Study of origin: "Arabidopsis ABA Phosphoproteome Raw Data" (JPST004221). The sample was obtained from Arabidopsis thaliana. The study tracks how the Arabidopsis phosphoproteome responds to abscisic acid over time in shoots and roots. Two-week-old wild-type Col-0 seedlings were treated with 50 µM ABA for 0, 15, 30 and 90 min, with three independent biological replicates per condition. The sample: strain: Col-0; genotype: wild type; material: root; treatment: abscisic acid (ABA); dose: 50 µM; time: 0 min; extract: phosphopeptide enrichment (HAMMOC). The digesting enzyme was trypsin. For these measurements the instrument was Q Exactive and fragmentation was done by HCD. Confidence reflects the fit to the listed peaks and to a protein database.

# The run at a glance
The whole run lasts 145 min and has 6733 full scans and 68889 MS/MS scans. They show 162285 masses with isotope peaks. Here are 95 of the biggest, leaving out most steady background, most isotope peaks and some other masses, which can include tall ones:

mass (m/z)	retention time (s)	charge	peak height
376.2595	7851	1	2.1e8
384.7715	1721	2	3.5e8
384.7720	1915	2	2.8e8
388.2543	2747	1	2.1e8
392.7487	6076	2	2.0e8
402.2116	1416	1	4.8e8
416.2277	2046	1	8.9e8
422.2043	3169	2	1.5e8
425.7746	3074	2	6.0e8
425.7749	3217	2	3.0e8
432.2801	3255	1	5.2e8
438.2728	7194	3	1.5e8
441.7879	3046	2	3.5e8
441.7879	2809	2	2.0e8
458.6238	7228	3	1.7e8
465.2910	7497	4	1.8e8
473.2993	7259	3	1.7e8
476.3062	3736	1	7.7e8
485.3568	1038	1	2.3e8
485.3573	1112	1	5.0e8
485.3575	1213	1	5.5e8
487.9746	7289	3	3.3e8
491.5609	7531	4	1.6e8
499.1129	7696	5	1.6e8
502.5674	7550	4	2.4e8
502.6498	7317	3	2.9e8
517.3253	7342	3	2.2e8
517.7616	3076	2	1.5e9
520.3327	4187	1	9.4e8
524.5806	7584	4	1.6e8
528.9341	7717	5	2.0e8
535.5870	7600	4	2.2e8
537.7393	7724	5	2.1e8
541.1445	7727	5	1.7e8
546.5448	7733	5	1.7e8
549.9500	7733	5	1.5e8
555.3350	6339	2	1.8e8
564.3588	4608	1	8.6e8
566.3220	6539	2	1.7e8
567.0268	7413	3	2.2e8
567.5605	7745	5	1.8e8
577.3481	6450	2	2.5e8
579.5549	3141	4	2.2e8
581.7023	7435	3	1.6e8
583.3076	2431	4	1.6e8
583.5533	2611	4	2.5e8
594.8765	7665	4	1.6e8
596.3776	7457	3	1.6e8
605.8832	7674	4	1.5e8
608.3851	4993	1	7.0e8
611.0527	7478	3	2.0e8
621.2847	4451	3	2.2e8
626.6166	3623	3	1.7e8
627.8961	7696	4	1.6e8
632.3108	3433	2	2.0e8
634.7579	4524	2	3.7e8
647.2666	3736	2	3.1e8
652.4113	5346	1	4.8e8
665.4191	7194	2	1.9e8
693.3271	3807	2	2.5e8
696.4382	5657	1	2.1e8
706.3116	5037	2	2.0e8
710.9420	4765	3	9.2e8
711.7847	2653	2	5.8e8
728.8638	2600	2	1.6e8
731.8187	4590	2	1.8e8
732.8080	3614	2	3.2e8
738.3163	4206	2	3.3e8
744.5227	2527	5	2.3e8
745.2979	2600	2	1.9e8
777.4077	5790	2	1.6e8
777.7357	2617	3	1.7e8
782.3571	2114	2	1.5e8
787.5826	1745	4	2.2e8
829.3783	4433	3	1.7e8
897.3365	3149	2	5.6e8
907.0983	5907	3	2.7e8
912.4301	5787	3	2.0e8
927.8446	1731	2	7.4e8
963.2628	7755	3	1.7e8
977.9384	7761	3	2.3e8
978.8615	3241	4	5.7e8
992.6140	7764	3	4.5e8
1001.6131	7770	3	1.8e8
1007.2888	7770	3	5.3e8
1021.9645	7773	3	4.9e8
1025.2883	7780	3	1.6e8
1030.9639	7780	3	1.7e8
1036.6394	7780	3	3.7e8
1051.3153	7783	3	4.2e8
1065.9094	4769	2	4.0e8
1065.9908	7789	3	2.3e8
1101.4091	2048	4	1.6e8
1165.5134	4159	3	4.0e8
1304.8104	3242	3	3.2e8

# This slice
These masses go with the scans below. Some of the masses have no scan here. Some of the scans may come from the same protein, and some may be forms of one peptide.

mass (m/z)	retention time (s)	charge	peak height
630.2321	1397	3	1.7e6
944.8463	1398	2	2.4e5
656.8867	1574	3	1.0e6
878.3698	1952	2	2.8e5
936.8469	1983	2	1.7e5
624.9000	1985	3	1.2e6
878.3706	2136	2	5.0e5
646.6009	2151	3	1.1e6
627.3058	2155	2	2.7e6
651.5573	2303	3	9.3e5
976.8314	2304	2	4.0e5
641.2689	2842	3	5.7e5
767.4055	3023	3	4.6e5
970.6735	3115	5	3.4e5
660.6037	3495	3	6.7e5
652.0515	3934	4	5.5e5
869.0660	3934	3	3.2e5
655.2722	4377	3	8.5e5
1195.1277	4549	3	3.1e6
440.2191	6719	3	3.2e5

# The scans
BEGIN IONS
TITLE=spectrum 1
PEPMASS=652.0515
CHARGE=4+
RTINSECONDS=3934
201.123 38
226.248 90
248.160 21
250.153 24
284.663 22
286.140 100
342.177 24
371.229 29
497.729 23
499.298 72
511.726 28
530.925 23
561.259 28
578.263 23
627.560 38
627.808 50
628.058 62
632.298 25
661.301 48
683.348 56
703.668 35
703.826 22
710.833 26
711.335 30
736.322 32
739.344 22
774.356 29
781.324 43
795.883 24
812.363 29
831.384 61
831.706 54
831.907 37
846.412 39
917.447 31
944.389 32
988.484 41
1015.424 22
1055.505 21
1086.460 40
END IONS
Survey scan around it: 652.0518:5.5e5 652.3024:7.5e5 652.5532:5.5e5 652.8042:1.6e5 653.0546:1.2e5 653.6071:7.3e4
Peak labels: 250.153 y4^2; 284.663 y5-H3PO4^2; 286.140 b3; 342.177 y6-H3PO4^2; 499.298 y4; 530.925 b15^3; 627.560 precursor-H3PO4^4; 627.808 precursor-H3PO4^4 iso1; 628.058 precursor-H3PO4^4 iso2; 661.301 b12^2; 683.348 y6-H3PO4; 710.833 b13^2; 711.335 y12^2; 736.322 y19^3; 781.324 y6; 795.883 b15^2; 812.363 y21^3; 846.412 y7-H3PO4; 917.447 y8-H3PO4; 944.389 y7; 988.484 y9-H3PO4; 1015.424 y8; 1086.460 y9
Call: LGDIGGDQYHQHVVAAYDS(+79.97)PQVR
Est. probability: 99%
From: At5g23680 (MQM1.5, Q9LSZ8)

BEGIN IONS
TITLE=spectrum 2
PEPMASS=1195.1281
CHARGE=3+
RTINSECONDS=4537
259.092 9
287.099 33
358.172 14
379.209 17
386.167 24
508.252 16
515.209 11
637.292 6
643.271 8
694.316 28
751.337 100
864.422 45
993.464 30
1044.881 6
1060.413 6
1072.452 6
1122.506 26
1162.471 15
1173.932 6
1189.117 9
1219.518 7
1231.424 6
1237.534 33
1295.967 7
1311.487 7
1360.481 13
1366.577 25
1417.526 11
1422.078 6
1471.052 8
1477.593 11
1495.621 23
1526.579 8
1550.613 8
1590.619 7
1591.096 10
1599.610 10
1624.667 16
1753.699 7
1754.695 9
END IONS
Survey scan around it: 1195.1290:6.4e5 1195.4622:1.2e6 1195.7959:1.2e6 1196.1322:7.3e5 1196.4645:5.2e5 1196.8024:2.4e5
Peak labels: 259.092 internal EE; 287.099 b3; 358.172 a4; 379.209 y3; 386.167 b4; 508.252 y4; 515.209 b5; 637.292 y5; 643.271 b6; 694.316 y6; 751.337 y7; 864.422 y8; 993.464 y9; 1044.881 b18^2; 1060.413 b19-H3PO4^2; 1072.452 b10; 1122.506 y10; 1162.471 precursor-H3PO4^3; 1173.932 b20^2; 1189.117 precursor-H2O^3; 1219.518 b11; 1237.534 y11; 1295.967 b22^2; 1311.487 b23-H3PO4^2; 1360.481 b23^2; 1366.577 y12; 1422.078 y25-H3PO4^2; 1471.052 y25^2; 1495.621 y13; 1526.579 y26-NH3^2; 1550.613 y27-H3PO4^2; 1591.096 y27-NH3^2; 1599.610 y27^2; 1624.667 y14; 1753.699 y15; 1754.695 y15 iso1
Call: NDGVEQGDEKFS(+79.97)GEEEEEEEDEELGGEEGFR
Est. probability: 99%
From: At5g23680 (MQM1.5, Q9LSZ8)

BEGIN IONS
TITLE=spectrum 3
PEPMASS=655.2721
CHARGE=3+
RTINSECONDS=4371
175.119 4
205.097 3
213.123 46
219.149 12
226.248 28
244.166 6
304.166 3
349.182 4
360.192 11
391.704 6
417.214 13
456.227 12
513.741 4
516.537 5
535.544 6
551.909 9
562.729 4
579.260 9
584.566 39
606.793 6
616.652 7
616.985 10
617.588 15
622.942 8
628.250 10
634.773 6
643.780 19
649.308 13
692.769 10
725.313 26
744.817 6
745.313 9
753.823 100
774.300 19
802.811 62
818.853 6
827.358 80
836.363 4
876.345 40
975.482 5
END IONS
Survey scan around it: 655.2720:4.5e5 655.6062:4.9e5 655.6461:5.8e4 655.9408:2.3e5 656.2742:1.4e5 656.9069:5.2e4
Peak labels: 175.119 y1; 205.097 internal FG; 213.123 b2; 304.166 internal VFG; 349.182 y3; 360.192 b3; 391.704 y7-H3PO4^2; 417.214 b4; 456.227 y8-H3PO4^2; 513.741 y9-H3PO4^2; 535.544 y13^3; 562.729 y9^2; 579.260 y10-H3PO4^2; 584.566 y14^3; 617.588 y15^3; 628.250 y10^2; 643.780 y11-H3PO4^2; 692.769 y11^2; 725.313 y6-H2O; 753.823 y13-H3PO4^2; 774.300 y12^2; 802.811 y13^2; 827.358 y14-H3PO4^2; 876.345 y14^2
Call: (+42.01)-AVFGYEMDEHRAS(+79.97)SSR
Est. probability: 85%
Not ruled out: (+42.01)-AVFGYEMDEHRASS(+79.97)SR (5%); (+42.01)-AVFGYEMDEHRASSS(+79.97)R (5%)
Localization is not certain.
From: Reticulon-like protein B14 (RTNLB14, A2RVT6)

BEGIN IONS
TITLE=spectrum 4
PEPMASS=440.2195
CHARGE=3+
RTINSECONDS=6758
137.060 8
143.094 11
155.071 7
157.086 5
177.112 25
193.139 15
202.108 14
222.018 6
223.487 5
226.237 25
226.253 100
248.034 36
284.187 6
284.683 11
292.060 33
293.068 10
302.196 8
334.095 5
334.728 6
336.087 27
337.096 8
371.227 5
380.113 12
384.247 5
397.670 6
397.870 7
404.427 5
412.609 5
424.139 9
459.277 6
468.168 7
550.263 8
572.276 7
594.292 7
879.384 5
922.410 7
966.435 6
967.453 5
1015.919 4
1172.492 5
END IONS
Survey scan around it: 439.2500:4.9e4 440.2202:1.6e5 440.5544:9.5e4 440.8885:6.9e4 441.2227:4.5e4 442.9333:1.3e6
Peak labels: none made
Call: none found

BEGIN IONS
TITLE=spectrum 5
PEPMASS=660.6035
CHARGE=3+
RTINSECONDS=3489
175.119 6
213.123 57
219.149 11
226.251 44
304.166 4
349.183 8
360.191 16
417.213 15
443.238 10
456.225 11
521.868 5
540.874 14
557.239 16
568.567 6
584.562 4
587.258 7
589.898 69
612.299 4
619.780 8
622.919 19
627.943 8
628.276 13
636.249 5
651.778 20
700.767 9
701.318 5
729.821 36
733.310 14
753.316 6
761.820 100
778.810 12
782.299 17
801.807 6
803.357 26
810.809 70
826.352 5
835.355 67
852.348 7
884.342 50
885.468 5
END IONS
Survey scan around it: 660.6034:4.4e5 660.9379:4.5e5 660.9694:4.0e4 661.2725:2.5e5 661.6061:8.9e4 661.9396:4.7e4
Against scan 3, this peptide measures about 15.99 Da heavier. Recurring here: that scan's b2, b3, b4, y1 and y3. Shifted by that mass, divided by the ion's charge: scan 3's y10^2 to 636.249, y11^2 to 700.767, y12^2 to 782.299, y13^2 to 810.809, y13^3 to 540.874.
Peak labels: 175.119 y1; 213.123 b2; 304.166 internal VFG; 349.183 y3; 360.191 b3; 417.213 b4; 456.225 y8-H3PO4^2; 540.874 y13^3; 587.258 y10-H3PO4^2; 589.898 y14^3; 622.919 y15^3; 627.943 precursor-H3PO4^3; 628.276 precursor-H3PO4^3 iso1; 636.249 y10^2; 651.778 y11-H3PO4^2; 700.767 y11^2; 733.310 y12-H3PO4^2; 761.820 y13-H3PO4^2; 778.810 y13-CH4SO^2; 782.299 y12^2; 801.807 y13-H2O^2; 810.809 y13^2; 835.355 y14-H3PO4^2; 852.348 y14-CH4SO^2; 884.342 y14^2
Call: (+42.01)-AVFGYEM(+15.99)DEHRAS(+79.97)SSR
Est. probability: 85%
Not ruled out: (+42.01)-AVFGYEM(+15.99)DEHRASSS(+79.97)R (10%); (+42.01)-AVFGYEM(+15.99)DEHRASS(+79.97)SR (5%)
Localization is not certain.
From: Reticulon-like protein B14 (RTNLB14, A2RVT6)

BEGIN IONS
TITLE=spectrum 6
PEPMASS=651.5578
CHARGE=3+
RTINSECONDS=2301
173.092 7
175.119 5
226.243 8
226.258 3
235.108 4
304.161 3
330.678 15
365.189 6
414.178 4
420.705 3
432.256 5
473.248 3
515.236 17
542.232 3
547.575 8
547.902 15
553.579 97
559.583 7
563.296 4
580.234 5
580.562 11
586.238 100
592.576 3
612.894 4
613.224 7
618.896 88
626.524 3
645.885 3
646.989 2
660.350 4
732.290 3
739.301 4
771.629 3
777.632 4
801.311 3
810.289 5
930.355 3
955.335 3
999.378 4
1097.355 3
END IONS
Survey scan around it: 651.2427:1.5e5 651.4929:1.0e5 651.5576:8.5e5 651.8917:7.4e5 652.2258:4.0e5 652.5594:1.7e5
Peak labels: 175.119 y1; 235.108 a2; 304.161 y2; 330.678 y5^2; 365.189 y6-H3PO4^2; 414.178 y6^2; 432.256 y3; 563.296 y4; 618.896 precursor-H3PO4^3; 645.885 precursor-NH3^3; 660.350 y5; 732.290 b6-H3PO4
Call: DFS(+79.97)REDS(+79.97)ES(+79.97)PMKER
Est. probability: 85%
From: At5g23680 (MQM1.5, Q9LSZ8)

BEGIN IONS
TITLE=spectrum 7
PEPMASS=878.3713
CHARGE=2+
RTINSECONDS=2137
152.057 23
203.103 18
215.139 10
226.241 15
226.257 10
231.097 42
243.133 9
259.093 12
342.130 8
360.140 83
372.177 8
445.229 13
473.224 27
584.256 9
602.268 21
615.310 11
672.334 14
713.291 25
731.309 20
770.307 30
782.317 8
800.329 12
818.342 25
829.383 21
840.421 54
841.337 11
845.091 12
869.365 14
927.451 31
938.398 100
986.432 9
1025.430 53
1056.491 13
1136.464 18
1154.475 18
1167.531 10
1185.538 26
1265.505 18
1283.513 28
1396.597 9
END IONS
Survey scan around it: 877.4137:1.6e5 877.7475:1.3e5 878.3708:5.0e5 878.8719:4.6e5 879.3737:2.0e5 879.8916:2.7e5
Peak labels: 203.103 a2; 215.139 internal EI-CO; 231.097 b2; 243.133 internal EI; 259.093 internal EE; 342.130 b3-H2O; 360.140 b3; 372.177 internal EEI; 445.229 a4; 473.224 b4; 584.256 b5-H2O; 602.268 b5; 615.310 y7-H3PO4; 672.334 y8-H3PO4; 713.291 y7; 731.309 b6; 770.307 y8; 800.329 b7-H2O; 818.342 b7; 829.383 precursor-H3PO4^2; 840.421 y10-H3PO4; 841.337 y9; 869.365 precursor-H2O^2; 927.451 y11-H3PO4; 938.398 y10; 986.432 b9; 1025.430 y11; 1056.491 y12-H3PO4; 1136.464 y12-H2O; 1154.475 y12; 1185.538 y13-H3PO4; 1265.505 y13-H2O; 1283.513 y13; 1396.597 y14
Call: TEEIEESPAGPSSGS(+79.97)AK
Est. probability: 50%
Not ruled out: TEEIEESPAGPSS(+79.97)GSAK (30%); TEEIEESPAGPS(+79.97)SGSAK (15%)
Localization is not certain.
From: At4g33625 (At4g33625, Q8GXK1)

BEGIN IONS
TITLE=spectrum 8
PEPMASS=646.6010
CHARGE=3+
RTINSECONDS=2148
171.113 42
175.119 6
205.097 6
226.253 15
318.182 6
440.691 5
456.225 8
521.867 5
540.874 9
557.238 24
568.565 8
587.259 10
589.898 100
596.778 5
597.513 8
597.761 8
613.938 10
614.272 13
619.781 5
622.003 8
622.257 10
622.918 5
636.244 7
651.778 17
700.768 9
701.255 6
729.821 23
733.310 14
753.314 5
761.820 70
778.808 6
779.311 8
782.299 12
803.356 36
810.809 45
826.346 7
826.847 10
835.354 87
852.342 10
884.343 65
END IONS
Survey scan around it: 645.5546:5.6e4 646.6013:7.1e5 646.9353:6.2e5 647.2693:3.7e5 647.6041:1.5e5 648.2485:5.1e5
Peak labels: 171.113 b2; 175.119 y1; 205.097 internal FG; 318.182 b3; 440.691 y7^2; 456.225 y8-H3PO4^2; 540.874 y13^3; 587.259 y10-H3PO4^2; 589.898 y14^3; 613.938 precursor-H3PO4^3; 614.272 precursor-H3PO4^3 iso1; 622.918 y15^3; 636.244 y10^2; 651.778 y11-H3PO4^2; 700.768 y11^2; 733.310 y12-H3PO4^2; 761.820 y13-H3PO4^2; 778.808 y13-CH4SO^2; 779.311 y13-CH4SO^2 iso1; 782.299 y12^2; 810.809 y13^2; 835.354 y14-H3PO4^2; 852.342 y14-CH4SO^2; 884.343 y14^2
Call: AVFGYEM(+15.99)DEHRASSS(+79.97)R
Est. probability: 35%
Not ruled out: AVFGYEM(+15.99)DEHRAS(+79.97)SSR (35%); AVFGYEM(+15.99)DEHRASS(+79.97)SR (30%)
Localization is not certain.
From: Reticulon-like protein B14 (RTNLB14, A2RVT6)

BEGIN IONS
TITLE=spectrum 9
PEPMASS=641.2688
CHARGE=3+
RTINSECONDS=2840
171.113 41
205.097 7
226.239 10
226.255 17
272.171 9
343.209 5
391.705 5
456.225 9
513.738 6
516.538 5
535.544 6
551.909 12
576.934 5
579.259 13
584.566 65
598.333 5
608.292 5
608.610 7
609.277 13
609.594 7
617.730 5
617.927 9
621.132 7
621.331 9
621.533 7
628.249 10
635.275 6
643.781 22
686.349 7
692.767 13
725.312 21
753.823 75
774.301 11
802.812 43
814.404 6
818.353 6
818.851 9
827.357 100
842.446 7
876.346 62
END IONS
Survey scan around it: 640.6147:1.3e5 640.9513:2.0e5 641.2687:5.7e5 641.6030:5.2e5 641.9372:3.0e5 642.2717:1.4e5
Peak labels: 171.113 b2; 205.097 internal FG; 391.705 y7-H3PO4^2; 456.225 y8-H3PO4^2; 513.738 y9-H3PO4^2; 535.544 y13^3; 579.259 y10-H3PO4^2; 584.566 y14^3; 608.610 precursor-H3PO4^3; 628.249 y10^2; 643.781 y11-H3PO4^2; 692.767 y11^2; 725.312 y6-H2O; 753.823 y13-H3PO4^2; 774.301 y12^2; 802.812 y13^2; 827.357 y14-H3PO4^2; 876.346 y14^2
Call: AVFGYEMDEHRASS(+79.97)SR
Est. probability: 35%
Not ruled out: AVFGYEMDEHRASSS(+79.97)R (35%); AVFGYEMDEHRAS(+79.97)SSR (25%)
Localization is not certain.
From: Reticulon-like protein B14 (RTNLB14, A2RVT6)

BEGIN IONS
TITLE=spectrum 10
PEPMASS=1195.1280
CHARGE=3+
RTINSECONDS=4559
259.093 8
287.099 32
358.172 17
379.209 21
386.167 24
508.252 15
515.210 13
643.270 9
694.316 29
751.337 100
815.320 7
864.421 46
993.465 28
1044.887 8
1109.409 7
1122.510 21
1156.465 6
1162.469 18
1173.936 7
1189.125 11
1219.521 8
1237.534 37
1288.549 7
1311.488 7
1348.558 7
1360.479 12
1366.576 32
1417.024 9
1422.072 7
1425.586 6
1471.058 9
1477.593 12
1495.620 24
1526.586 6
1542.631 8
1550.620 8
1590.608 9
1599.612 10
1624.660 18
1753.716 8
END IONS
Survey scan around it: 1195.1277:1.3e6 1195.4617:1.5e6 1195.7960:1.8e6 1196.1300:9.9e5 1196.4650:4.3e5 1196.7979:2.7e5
Same precursor as scan 2 and at about the same time. Recurring here: scan 2's y10, y11, y12, y13, y14, y15, y25^2 and y27^2.
Peak labels: 259.093 internal EE; 287.099 b3; 358.172 a4; 379.209 y3; 386.167 b4; 508.252 y4; 515.210 b5; 643.270 b6; 694.316 y6; 751.337 y7; 815.320 b8; 864.421 y8; 993.465 y9; 1044.887 b18^2; 1109.409 b19^2; 1122.510 y10; 1162.469 precursor-H3PO4^3; 1189.125 precursor-H2O^3; 1219.521 b11; 1237.534 y11; 1288.549 b12-H3PO4; 1311.488 b23-H3PO4^2; 1348.558 y12-H2O; 1360.479 b23^2; 1366.576 y12; 1417.024 b24^2; 1422.072 y25-H3PO4^2; 1471.058 y25^2; 1495.620 y13; 1526.586 y26-NH3^2; 1550.620 y27-H3PO4^2; 1590.608 y27-H2O^2; 1599.612 y27^2; 1624.660 y14; 1753.716 y15
Call: NDGVEQGDEKFS(+79.97)GEEEEEEEDEELGGEEGFR
Est. probability: 99%
From: At5g23680 (MQM1.5, Q9LSZ8)

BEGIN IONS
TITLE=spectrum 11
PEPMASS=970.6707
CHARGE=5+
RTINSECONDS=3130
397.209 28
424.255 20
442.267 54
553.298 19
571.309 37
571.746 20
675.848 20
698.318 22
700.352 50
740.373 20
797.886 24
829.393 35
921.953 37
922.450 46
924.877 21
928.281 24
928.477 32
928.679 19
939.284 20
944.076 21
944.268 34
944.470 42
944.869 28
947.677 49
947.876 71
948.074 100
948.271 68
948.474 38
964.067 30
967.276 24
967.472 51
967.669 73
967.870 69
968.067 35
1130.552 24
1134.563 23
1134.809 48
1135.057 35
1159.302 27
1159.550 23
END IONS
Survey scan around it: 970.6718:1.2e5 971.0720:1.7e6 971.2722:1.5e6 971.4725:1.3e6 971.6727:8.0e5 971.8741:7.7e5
Peak labels: none made
Call: unknown

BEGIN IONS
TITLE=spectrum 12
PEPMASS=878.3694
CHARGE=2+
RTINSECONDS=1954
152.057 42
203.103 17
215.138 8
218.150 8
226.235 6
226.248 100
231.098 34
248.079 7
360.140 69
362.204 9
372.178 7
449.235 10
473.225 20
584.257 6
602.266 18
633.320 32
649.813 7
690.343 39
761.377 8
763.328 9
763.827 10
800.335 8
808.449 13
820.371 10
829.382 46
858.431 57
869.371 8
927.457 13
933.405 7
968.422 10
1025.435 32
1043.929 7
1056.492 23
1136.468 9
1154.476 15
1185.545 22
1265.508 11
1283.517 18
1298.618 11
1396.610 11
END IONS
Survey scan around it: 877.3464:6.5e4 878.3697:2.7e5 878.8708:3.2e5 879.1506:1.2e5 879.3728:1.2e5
Peak labels: 203.103 a2; 218.150 y2; 231.098 b2; 360.140 b3; 362.204 y4; 372.178 internal EEI; 449.235 y5; 473.225 b4; 584.257 b5-H2O; 602.266 b5; 633.320 y7; 649.813 y14-H3PO4^2; 690.343 y8; 761.377 y9; 763.328 y15^2; 763.827 y15^2 iso1; 800.335 b7-H3PO4; 829.382 precursor-H3PO4^2; 858.431 y10; 869.371 precursor-H2O^2; 927.457 y11-H3PO4; 968.422 b9-H3PO4; 1025.435 y11; 1056.492 y12-H3PO4; 1136.468 y12-H2O; 1154.476 y12; 1185.545 y13-H3PO4; 1265.508 y13-H2O; 1283.517 y13; 1298.618 y14-H3PO4; 1396.610 y14
Call: TEEIEES(+79.97)PAGPSSGSAK
Est. probability: 99%
From: At4g33625 (At4g33625, Q8GXK1)

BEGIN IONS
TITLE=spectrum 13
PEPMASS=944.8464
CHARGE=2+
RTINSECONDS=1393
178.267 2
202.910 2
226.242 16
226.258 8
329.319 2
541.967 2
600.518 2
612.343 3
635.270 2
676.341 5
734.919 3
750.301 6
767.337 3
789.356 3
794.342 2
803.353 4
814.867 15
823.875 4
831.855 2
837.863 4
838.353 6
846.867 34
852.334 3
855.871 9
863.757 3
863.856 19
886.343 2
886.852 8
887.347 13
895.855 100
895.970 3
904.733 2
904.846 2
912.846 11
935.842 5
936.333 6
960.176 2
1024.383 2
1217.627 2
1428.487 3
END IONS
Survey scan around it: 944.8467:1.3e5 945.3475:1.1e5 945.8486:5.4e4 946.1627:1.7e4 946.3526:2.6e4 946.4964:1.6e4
Peak labels: 612.343 y5-CH4SO; 635.270 b5; 676.341 y5; 750.301 b6; 838.353 y13-H3PO4^2; 887.347 y13^2; 895.855 precursor-H3PO4^2; 912.846 precursor-CH4SO^2; 935.842 precursor-H2O^2; 936.333 precursor-NH3^2
Call: DFSREDS(+79.97)ES(+79.97)PM(+15.99)KER
Est. probability: 90%
From: At5g23680 (MQM1.5, Q9LSZ8)

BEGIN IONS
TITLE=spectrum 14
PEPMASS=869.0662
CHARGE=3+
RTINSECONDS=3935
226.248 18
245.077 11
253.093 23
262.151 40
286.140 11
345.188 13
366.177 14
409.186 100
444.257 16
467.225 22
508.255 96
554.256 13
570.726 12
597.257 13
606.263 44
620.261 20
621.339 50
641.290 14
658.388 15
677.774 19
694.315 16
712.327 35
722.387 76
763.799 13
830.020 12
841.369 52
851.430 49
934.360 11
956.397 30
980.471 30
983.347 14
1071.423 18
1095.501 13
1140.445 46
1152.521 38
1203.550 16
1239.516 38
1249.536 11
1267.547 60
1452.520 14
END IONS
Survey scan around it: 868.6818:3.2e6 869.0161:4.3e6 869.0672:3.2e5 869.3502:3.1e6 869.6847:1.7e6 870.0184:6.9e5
Peak labels: 286.140 b3; 1267.547 y11-NH3
Call: LGDIGGDQYHQHVVAAY(+79.97)DSPQVR
Est. probability: 30%
Not ruled out: LGDIGGDQYHQHVVAAYDS(+79.97)PQVR (25%)
Localization is not certain.
From: At5g23680 (MQM1.5, Q9LSZ8), if the peptide is right

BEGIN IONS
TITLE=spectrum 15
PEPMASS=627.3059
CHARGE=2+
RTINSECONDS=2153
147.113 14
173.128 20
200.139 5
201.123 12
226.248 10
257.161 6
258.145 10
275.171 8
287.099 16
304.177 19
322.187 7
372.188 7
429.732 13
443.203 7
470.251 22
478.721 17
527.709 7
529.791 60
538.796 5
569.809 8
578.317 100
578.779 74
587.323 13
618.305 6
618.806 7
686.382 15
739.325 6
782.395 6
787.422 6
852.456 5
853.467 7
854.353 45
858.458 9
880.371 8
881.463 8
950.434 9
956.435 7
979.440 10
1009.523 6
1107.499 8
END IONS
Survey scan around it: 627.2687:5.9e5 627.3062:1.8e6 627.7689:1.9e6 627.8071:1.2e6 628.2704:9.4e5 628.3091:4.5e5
Peak labels: 147.113 y1; 257.161 y2-H2O; 258.145 y2-NH3; 275.171 y2; 304.177 b2; 470.251 b4-H3PO4; 578.317 precursor-H3PO4^2; 618.305 precursor-H2O^2; 618.806 precursor-H2O^2 iso1; 686.382 y6; 782.395 b7-H3PO4; 852.456 y8-H3PO4; 880.371 b7; 881.463 b8-H3PO4; 950.434 y8; 979.440 b8; 1009.523 b9-H3PO4; 1107.499 b9
Call: RFPS(+79.97)PTNVQK
Est. probability: 99%
From: Uncharacterized protein At5g55600 (At5g55600, Q0WQ11)

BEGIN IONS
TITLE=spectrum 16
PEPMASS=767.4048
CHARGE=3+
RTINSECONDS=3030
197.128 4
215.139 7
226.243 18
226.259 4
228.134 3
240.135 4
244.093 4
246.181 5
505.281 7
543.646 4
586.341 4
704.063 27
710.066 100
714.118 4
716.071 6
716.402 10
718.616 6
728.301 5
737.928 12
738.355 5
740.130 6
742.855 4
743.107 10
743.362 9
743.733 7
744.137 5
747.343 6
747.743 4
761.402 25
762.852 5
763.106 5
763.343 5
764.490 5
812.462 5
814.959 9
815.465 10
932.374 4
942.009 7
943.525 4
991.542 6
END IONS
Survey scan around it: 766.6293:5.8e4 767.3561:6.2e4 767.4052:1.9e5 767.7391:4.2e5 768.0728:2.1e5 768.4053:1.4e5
Peak labels: none made
Call: unknown

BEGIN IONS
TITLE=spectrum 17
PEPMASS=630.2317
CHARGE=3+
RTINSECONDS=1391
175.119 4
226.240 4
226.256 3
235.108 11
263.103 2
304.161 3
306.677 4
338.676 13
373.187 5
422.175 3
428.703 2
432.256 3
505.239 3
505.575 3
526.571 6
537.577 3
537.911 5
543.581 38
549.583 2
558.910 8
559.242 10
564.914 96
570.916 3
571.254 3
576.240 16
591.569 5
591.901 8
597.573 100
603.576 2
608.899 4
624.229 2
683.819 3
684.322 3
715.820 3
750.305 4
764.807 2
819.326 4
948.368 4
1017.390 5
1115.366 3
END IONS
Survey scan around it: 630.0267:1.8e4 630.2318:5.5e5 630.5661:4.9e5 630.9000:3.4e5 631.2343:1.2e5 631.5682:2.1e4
Relative to scan 6, the neutral mass is about 63.98 Da lighter. The peaks in common include scan 6's y1, y2 and y3.
Peak labels: 175.119 y1; 235.108 a2; 263.103 b2; 304.161 y2; 306.677 y5-CH4SO^2; 338.676 y5^2; 373.187 y6-H3PO4^2; 422.175 y6^2; 432.256 y3; 597.573 precursor-H3PO4^3; 608.899 precursor-CH4SO^3; 624.229 precursor-H2O^3; 750.305 b6; 764.807 y12-H3PO4^2; 819.326 b7-H3PO4; 948.368 b8-H3PO4; 1115.366 b9-H3PO4
Call: DFSREDS(+79.97)ES(+79.97)PM(+15.99)KER
Est. probability: 95%
From: At5g23680 (MQM1.5, Q9LSZ8)

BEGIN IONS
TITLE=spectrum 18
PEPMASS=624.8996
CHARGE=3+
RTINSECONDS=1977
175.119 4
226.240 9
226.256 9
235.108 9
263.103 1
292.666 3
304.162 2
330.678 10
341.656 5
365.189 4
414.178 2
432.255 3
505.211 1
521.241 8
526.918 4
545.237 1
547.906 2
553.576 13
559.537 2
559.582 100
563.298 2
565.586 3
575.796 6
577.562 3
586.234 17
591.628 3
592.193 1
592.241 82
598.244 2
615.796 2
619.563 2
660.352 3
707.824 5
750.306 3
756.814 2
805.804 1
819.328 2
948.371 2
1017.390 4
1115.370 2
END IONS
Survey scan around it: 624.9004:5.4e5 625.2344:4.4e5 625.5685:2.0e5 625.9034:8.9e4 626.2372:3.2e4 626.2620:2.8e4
Relative to scan 6, this peptide measures about 79.97 Da lighter. The peaks in common include scan 6's y1, y2, y3, y4, y5, y5^2 and y6^2.
Peak labels: 175.119 y1; 235.108 a2; 263.103 b2; 304.162 y2; 330.678 y5^2; 365.189 y6-H3PO4^2; 414.178 y6^2; 432.255 y3; 563.298 y4; 592.241 precursor-H3PO4^3; 660.352 y5; 750.306 b6; 756.814 y12-H3PO4^2; 805.804 y12^2; 819.328 b7-H3PO4; 948.371 b8-H3PO4; 1115.370 b9-H3PO4
Call: DFSREDS(+79.97)ES(+79.97)PMKER
Est. probability: 95%
From: At5g23680 (MQM1.5, Q9LSZ8)

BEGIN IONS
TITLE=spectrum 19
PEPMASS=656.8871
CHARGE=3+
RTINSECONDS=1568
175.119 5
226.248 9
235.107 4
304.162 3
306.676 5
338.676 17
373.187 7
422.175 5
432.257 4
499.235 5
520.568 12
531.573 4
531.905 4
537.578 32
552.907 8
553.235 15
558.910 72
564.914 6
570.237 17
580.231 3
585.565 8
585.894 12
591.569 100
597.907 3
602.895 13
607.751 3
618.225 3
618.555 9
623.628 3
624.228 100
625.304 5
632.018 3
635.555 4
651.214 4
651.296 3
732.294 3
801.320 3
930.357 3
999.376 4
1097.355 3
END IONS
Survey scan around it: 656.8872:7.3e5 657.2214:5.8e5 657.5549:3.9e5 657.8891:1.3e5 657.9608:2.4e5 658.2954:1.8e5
Relative to scan 17, this peptide measures about 79.97 Da heavier. The peaks in common include that scan's y1, y2, y3, y5^2 and y6^2.
Peak labels: 175.119 y1; 235.107 a2; 304.162 y2; 306.676 y5-CH4SO^2; 338.676 y5^2; 373.187 y6-H3PO4^2; 422.175 y6^2; 432.257 y3; 624.228 precursor-H3PO4^3; 635.555 precursor-CH4SO^3; 651.214 precursor-NH3^3; 732.294 b6-H3PO4
Call: DFS(+79.97)REDS(+79.97)ES(+79.97)PM(+15.99)KER
Est. probability: 80%
From: At5g23680 (MQM1.5, Q9LSZ8), if the peptide is right

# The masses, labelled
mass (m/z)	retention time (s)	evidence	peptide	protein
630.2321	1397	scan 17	DFSREDS(+79.97)ES(+79.97)PM(+15.99)KER	MQM1.5
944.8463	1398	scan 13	DFSREDS(+79.97)ES(+79.97)PM(+15.99)KER	MQM1.5
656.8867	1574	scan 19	DFS(+79.97)REDS(+79.97)ES(+79.97)PM(+15.99)KER (uncertain)	MQM1.5, if the peptide is right
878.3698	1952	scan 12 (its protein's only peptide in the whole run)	TEEIEES(+79.97)PAGPSSGSAK	At4g33625 (Q8GXK1) (rests on one peptide)
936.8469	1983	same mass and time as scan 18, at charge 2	DFSREDS(+79.97)ES(+79.97)PMKER	MQM1.5
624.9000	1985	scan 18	DFSREDS(+79.97)ES(+79.97)PMKER	MQM1.5
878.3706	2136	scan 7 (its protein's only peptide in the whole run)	TEEIEESPAGPSSGS(+79.97)AK (site uncertain)	At4g33625 (Q8GXK1) (rests on one peptide)
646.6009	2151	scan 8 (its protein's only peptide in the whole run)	AVFGYEM(+15.99)DEHRASSS(+79.97)R (site uncertain)	RTNLB14 (rests on one peptide)
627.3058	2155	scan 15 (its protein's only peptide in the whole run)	RFPS(+79.97)PTNVQK	Uncharacterized protein At5g55600 (Q0WQ11) (rests on one peptide)
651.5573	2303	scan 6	DFS(+79.97)REDS(+79.97)ES(+79.97)PMKER	MQM1.5
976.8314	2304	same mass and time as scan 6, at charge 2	DFS(+79.97)REDS(+79.97)ES(+79.97)PMKER	MQM1.5
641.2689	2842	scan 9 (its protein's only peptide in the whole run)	AVFGYEMDEHRASS(+79.97)SR (site uncertain)	RTNLB14 (rests on one peptide)
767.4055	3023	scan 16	no label	-
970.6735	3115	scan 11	no label	-
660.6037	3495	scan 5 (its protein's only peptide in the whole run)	(+42.01)-AVFGYEM(+15.99)DEHRAS(+79.97)SSR (site uncertain)	RTNLB14 (rests on one peptide)
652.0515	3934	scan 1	LGDIGGDQYHQHVVAAYDS(+79.97)PQVR	MQM1.5
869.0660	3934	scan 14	LGDIGGDQYHQHVVAAY(+79.97)DSPQVR (only a guess)	MQM1.5, if the peptide is right
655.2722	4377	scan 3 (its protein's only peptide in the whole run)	(+42.01)-AVFGYEMDEHRAS(+79.97)SSR (site uncertain)	RTNLB14 (rests on one peptide)
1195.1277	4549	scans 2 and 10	NDGVEQGDEKFS(+79.97)GEEEEEEEDEELGGEEGFR	MQM1.5
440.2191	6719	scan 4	no label	-

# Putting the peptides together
- Scans 1, 2, 6, 10, 13, 17 and 18: 3 peptides of At5g23680 (MQM1.5, Q9LSZ8). These scans cover residues 50-72 and 167-211 of its 295 residues. Scans 14 and 19 may belong here too.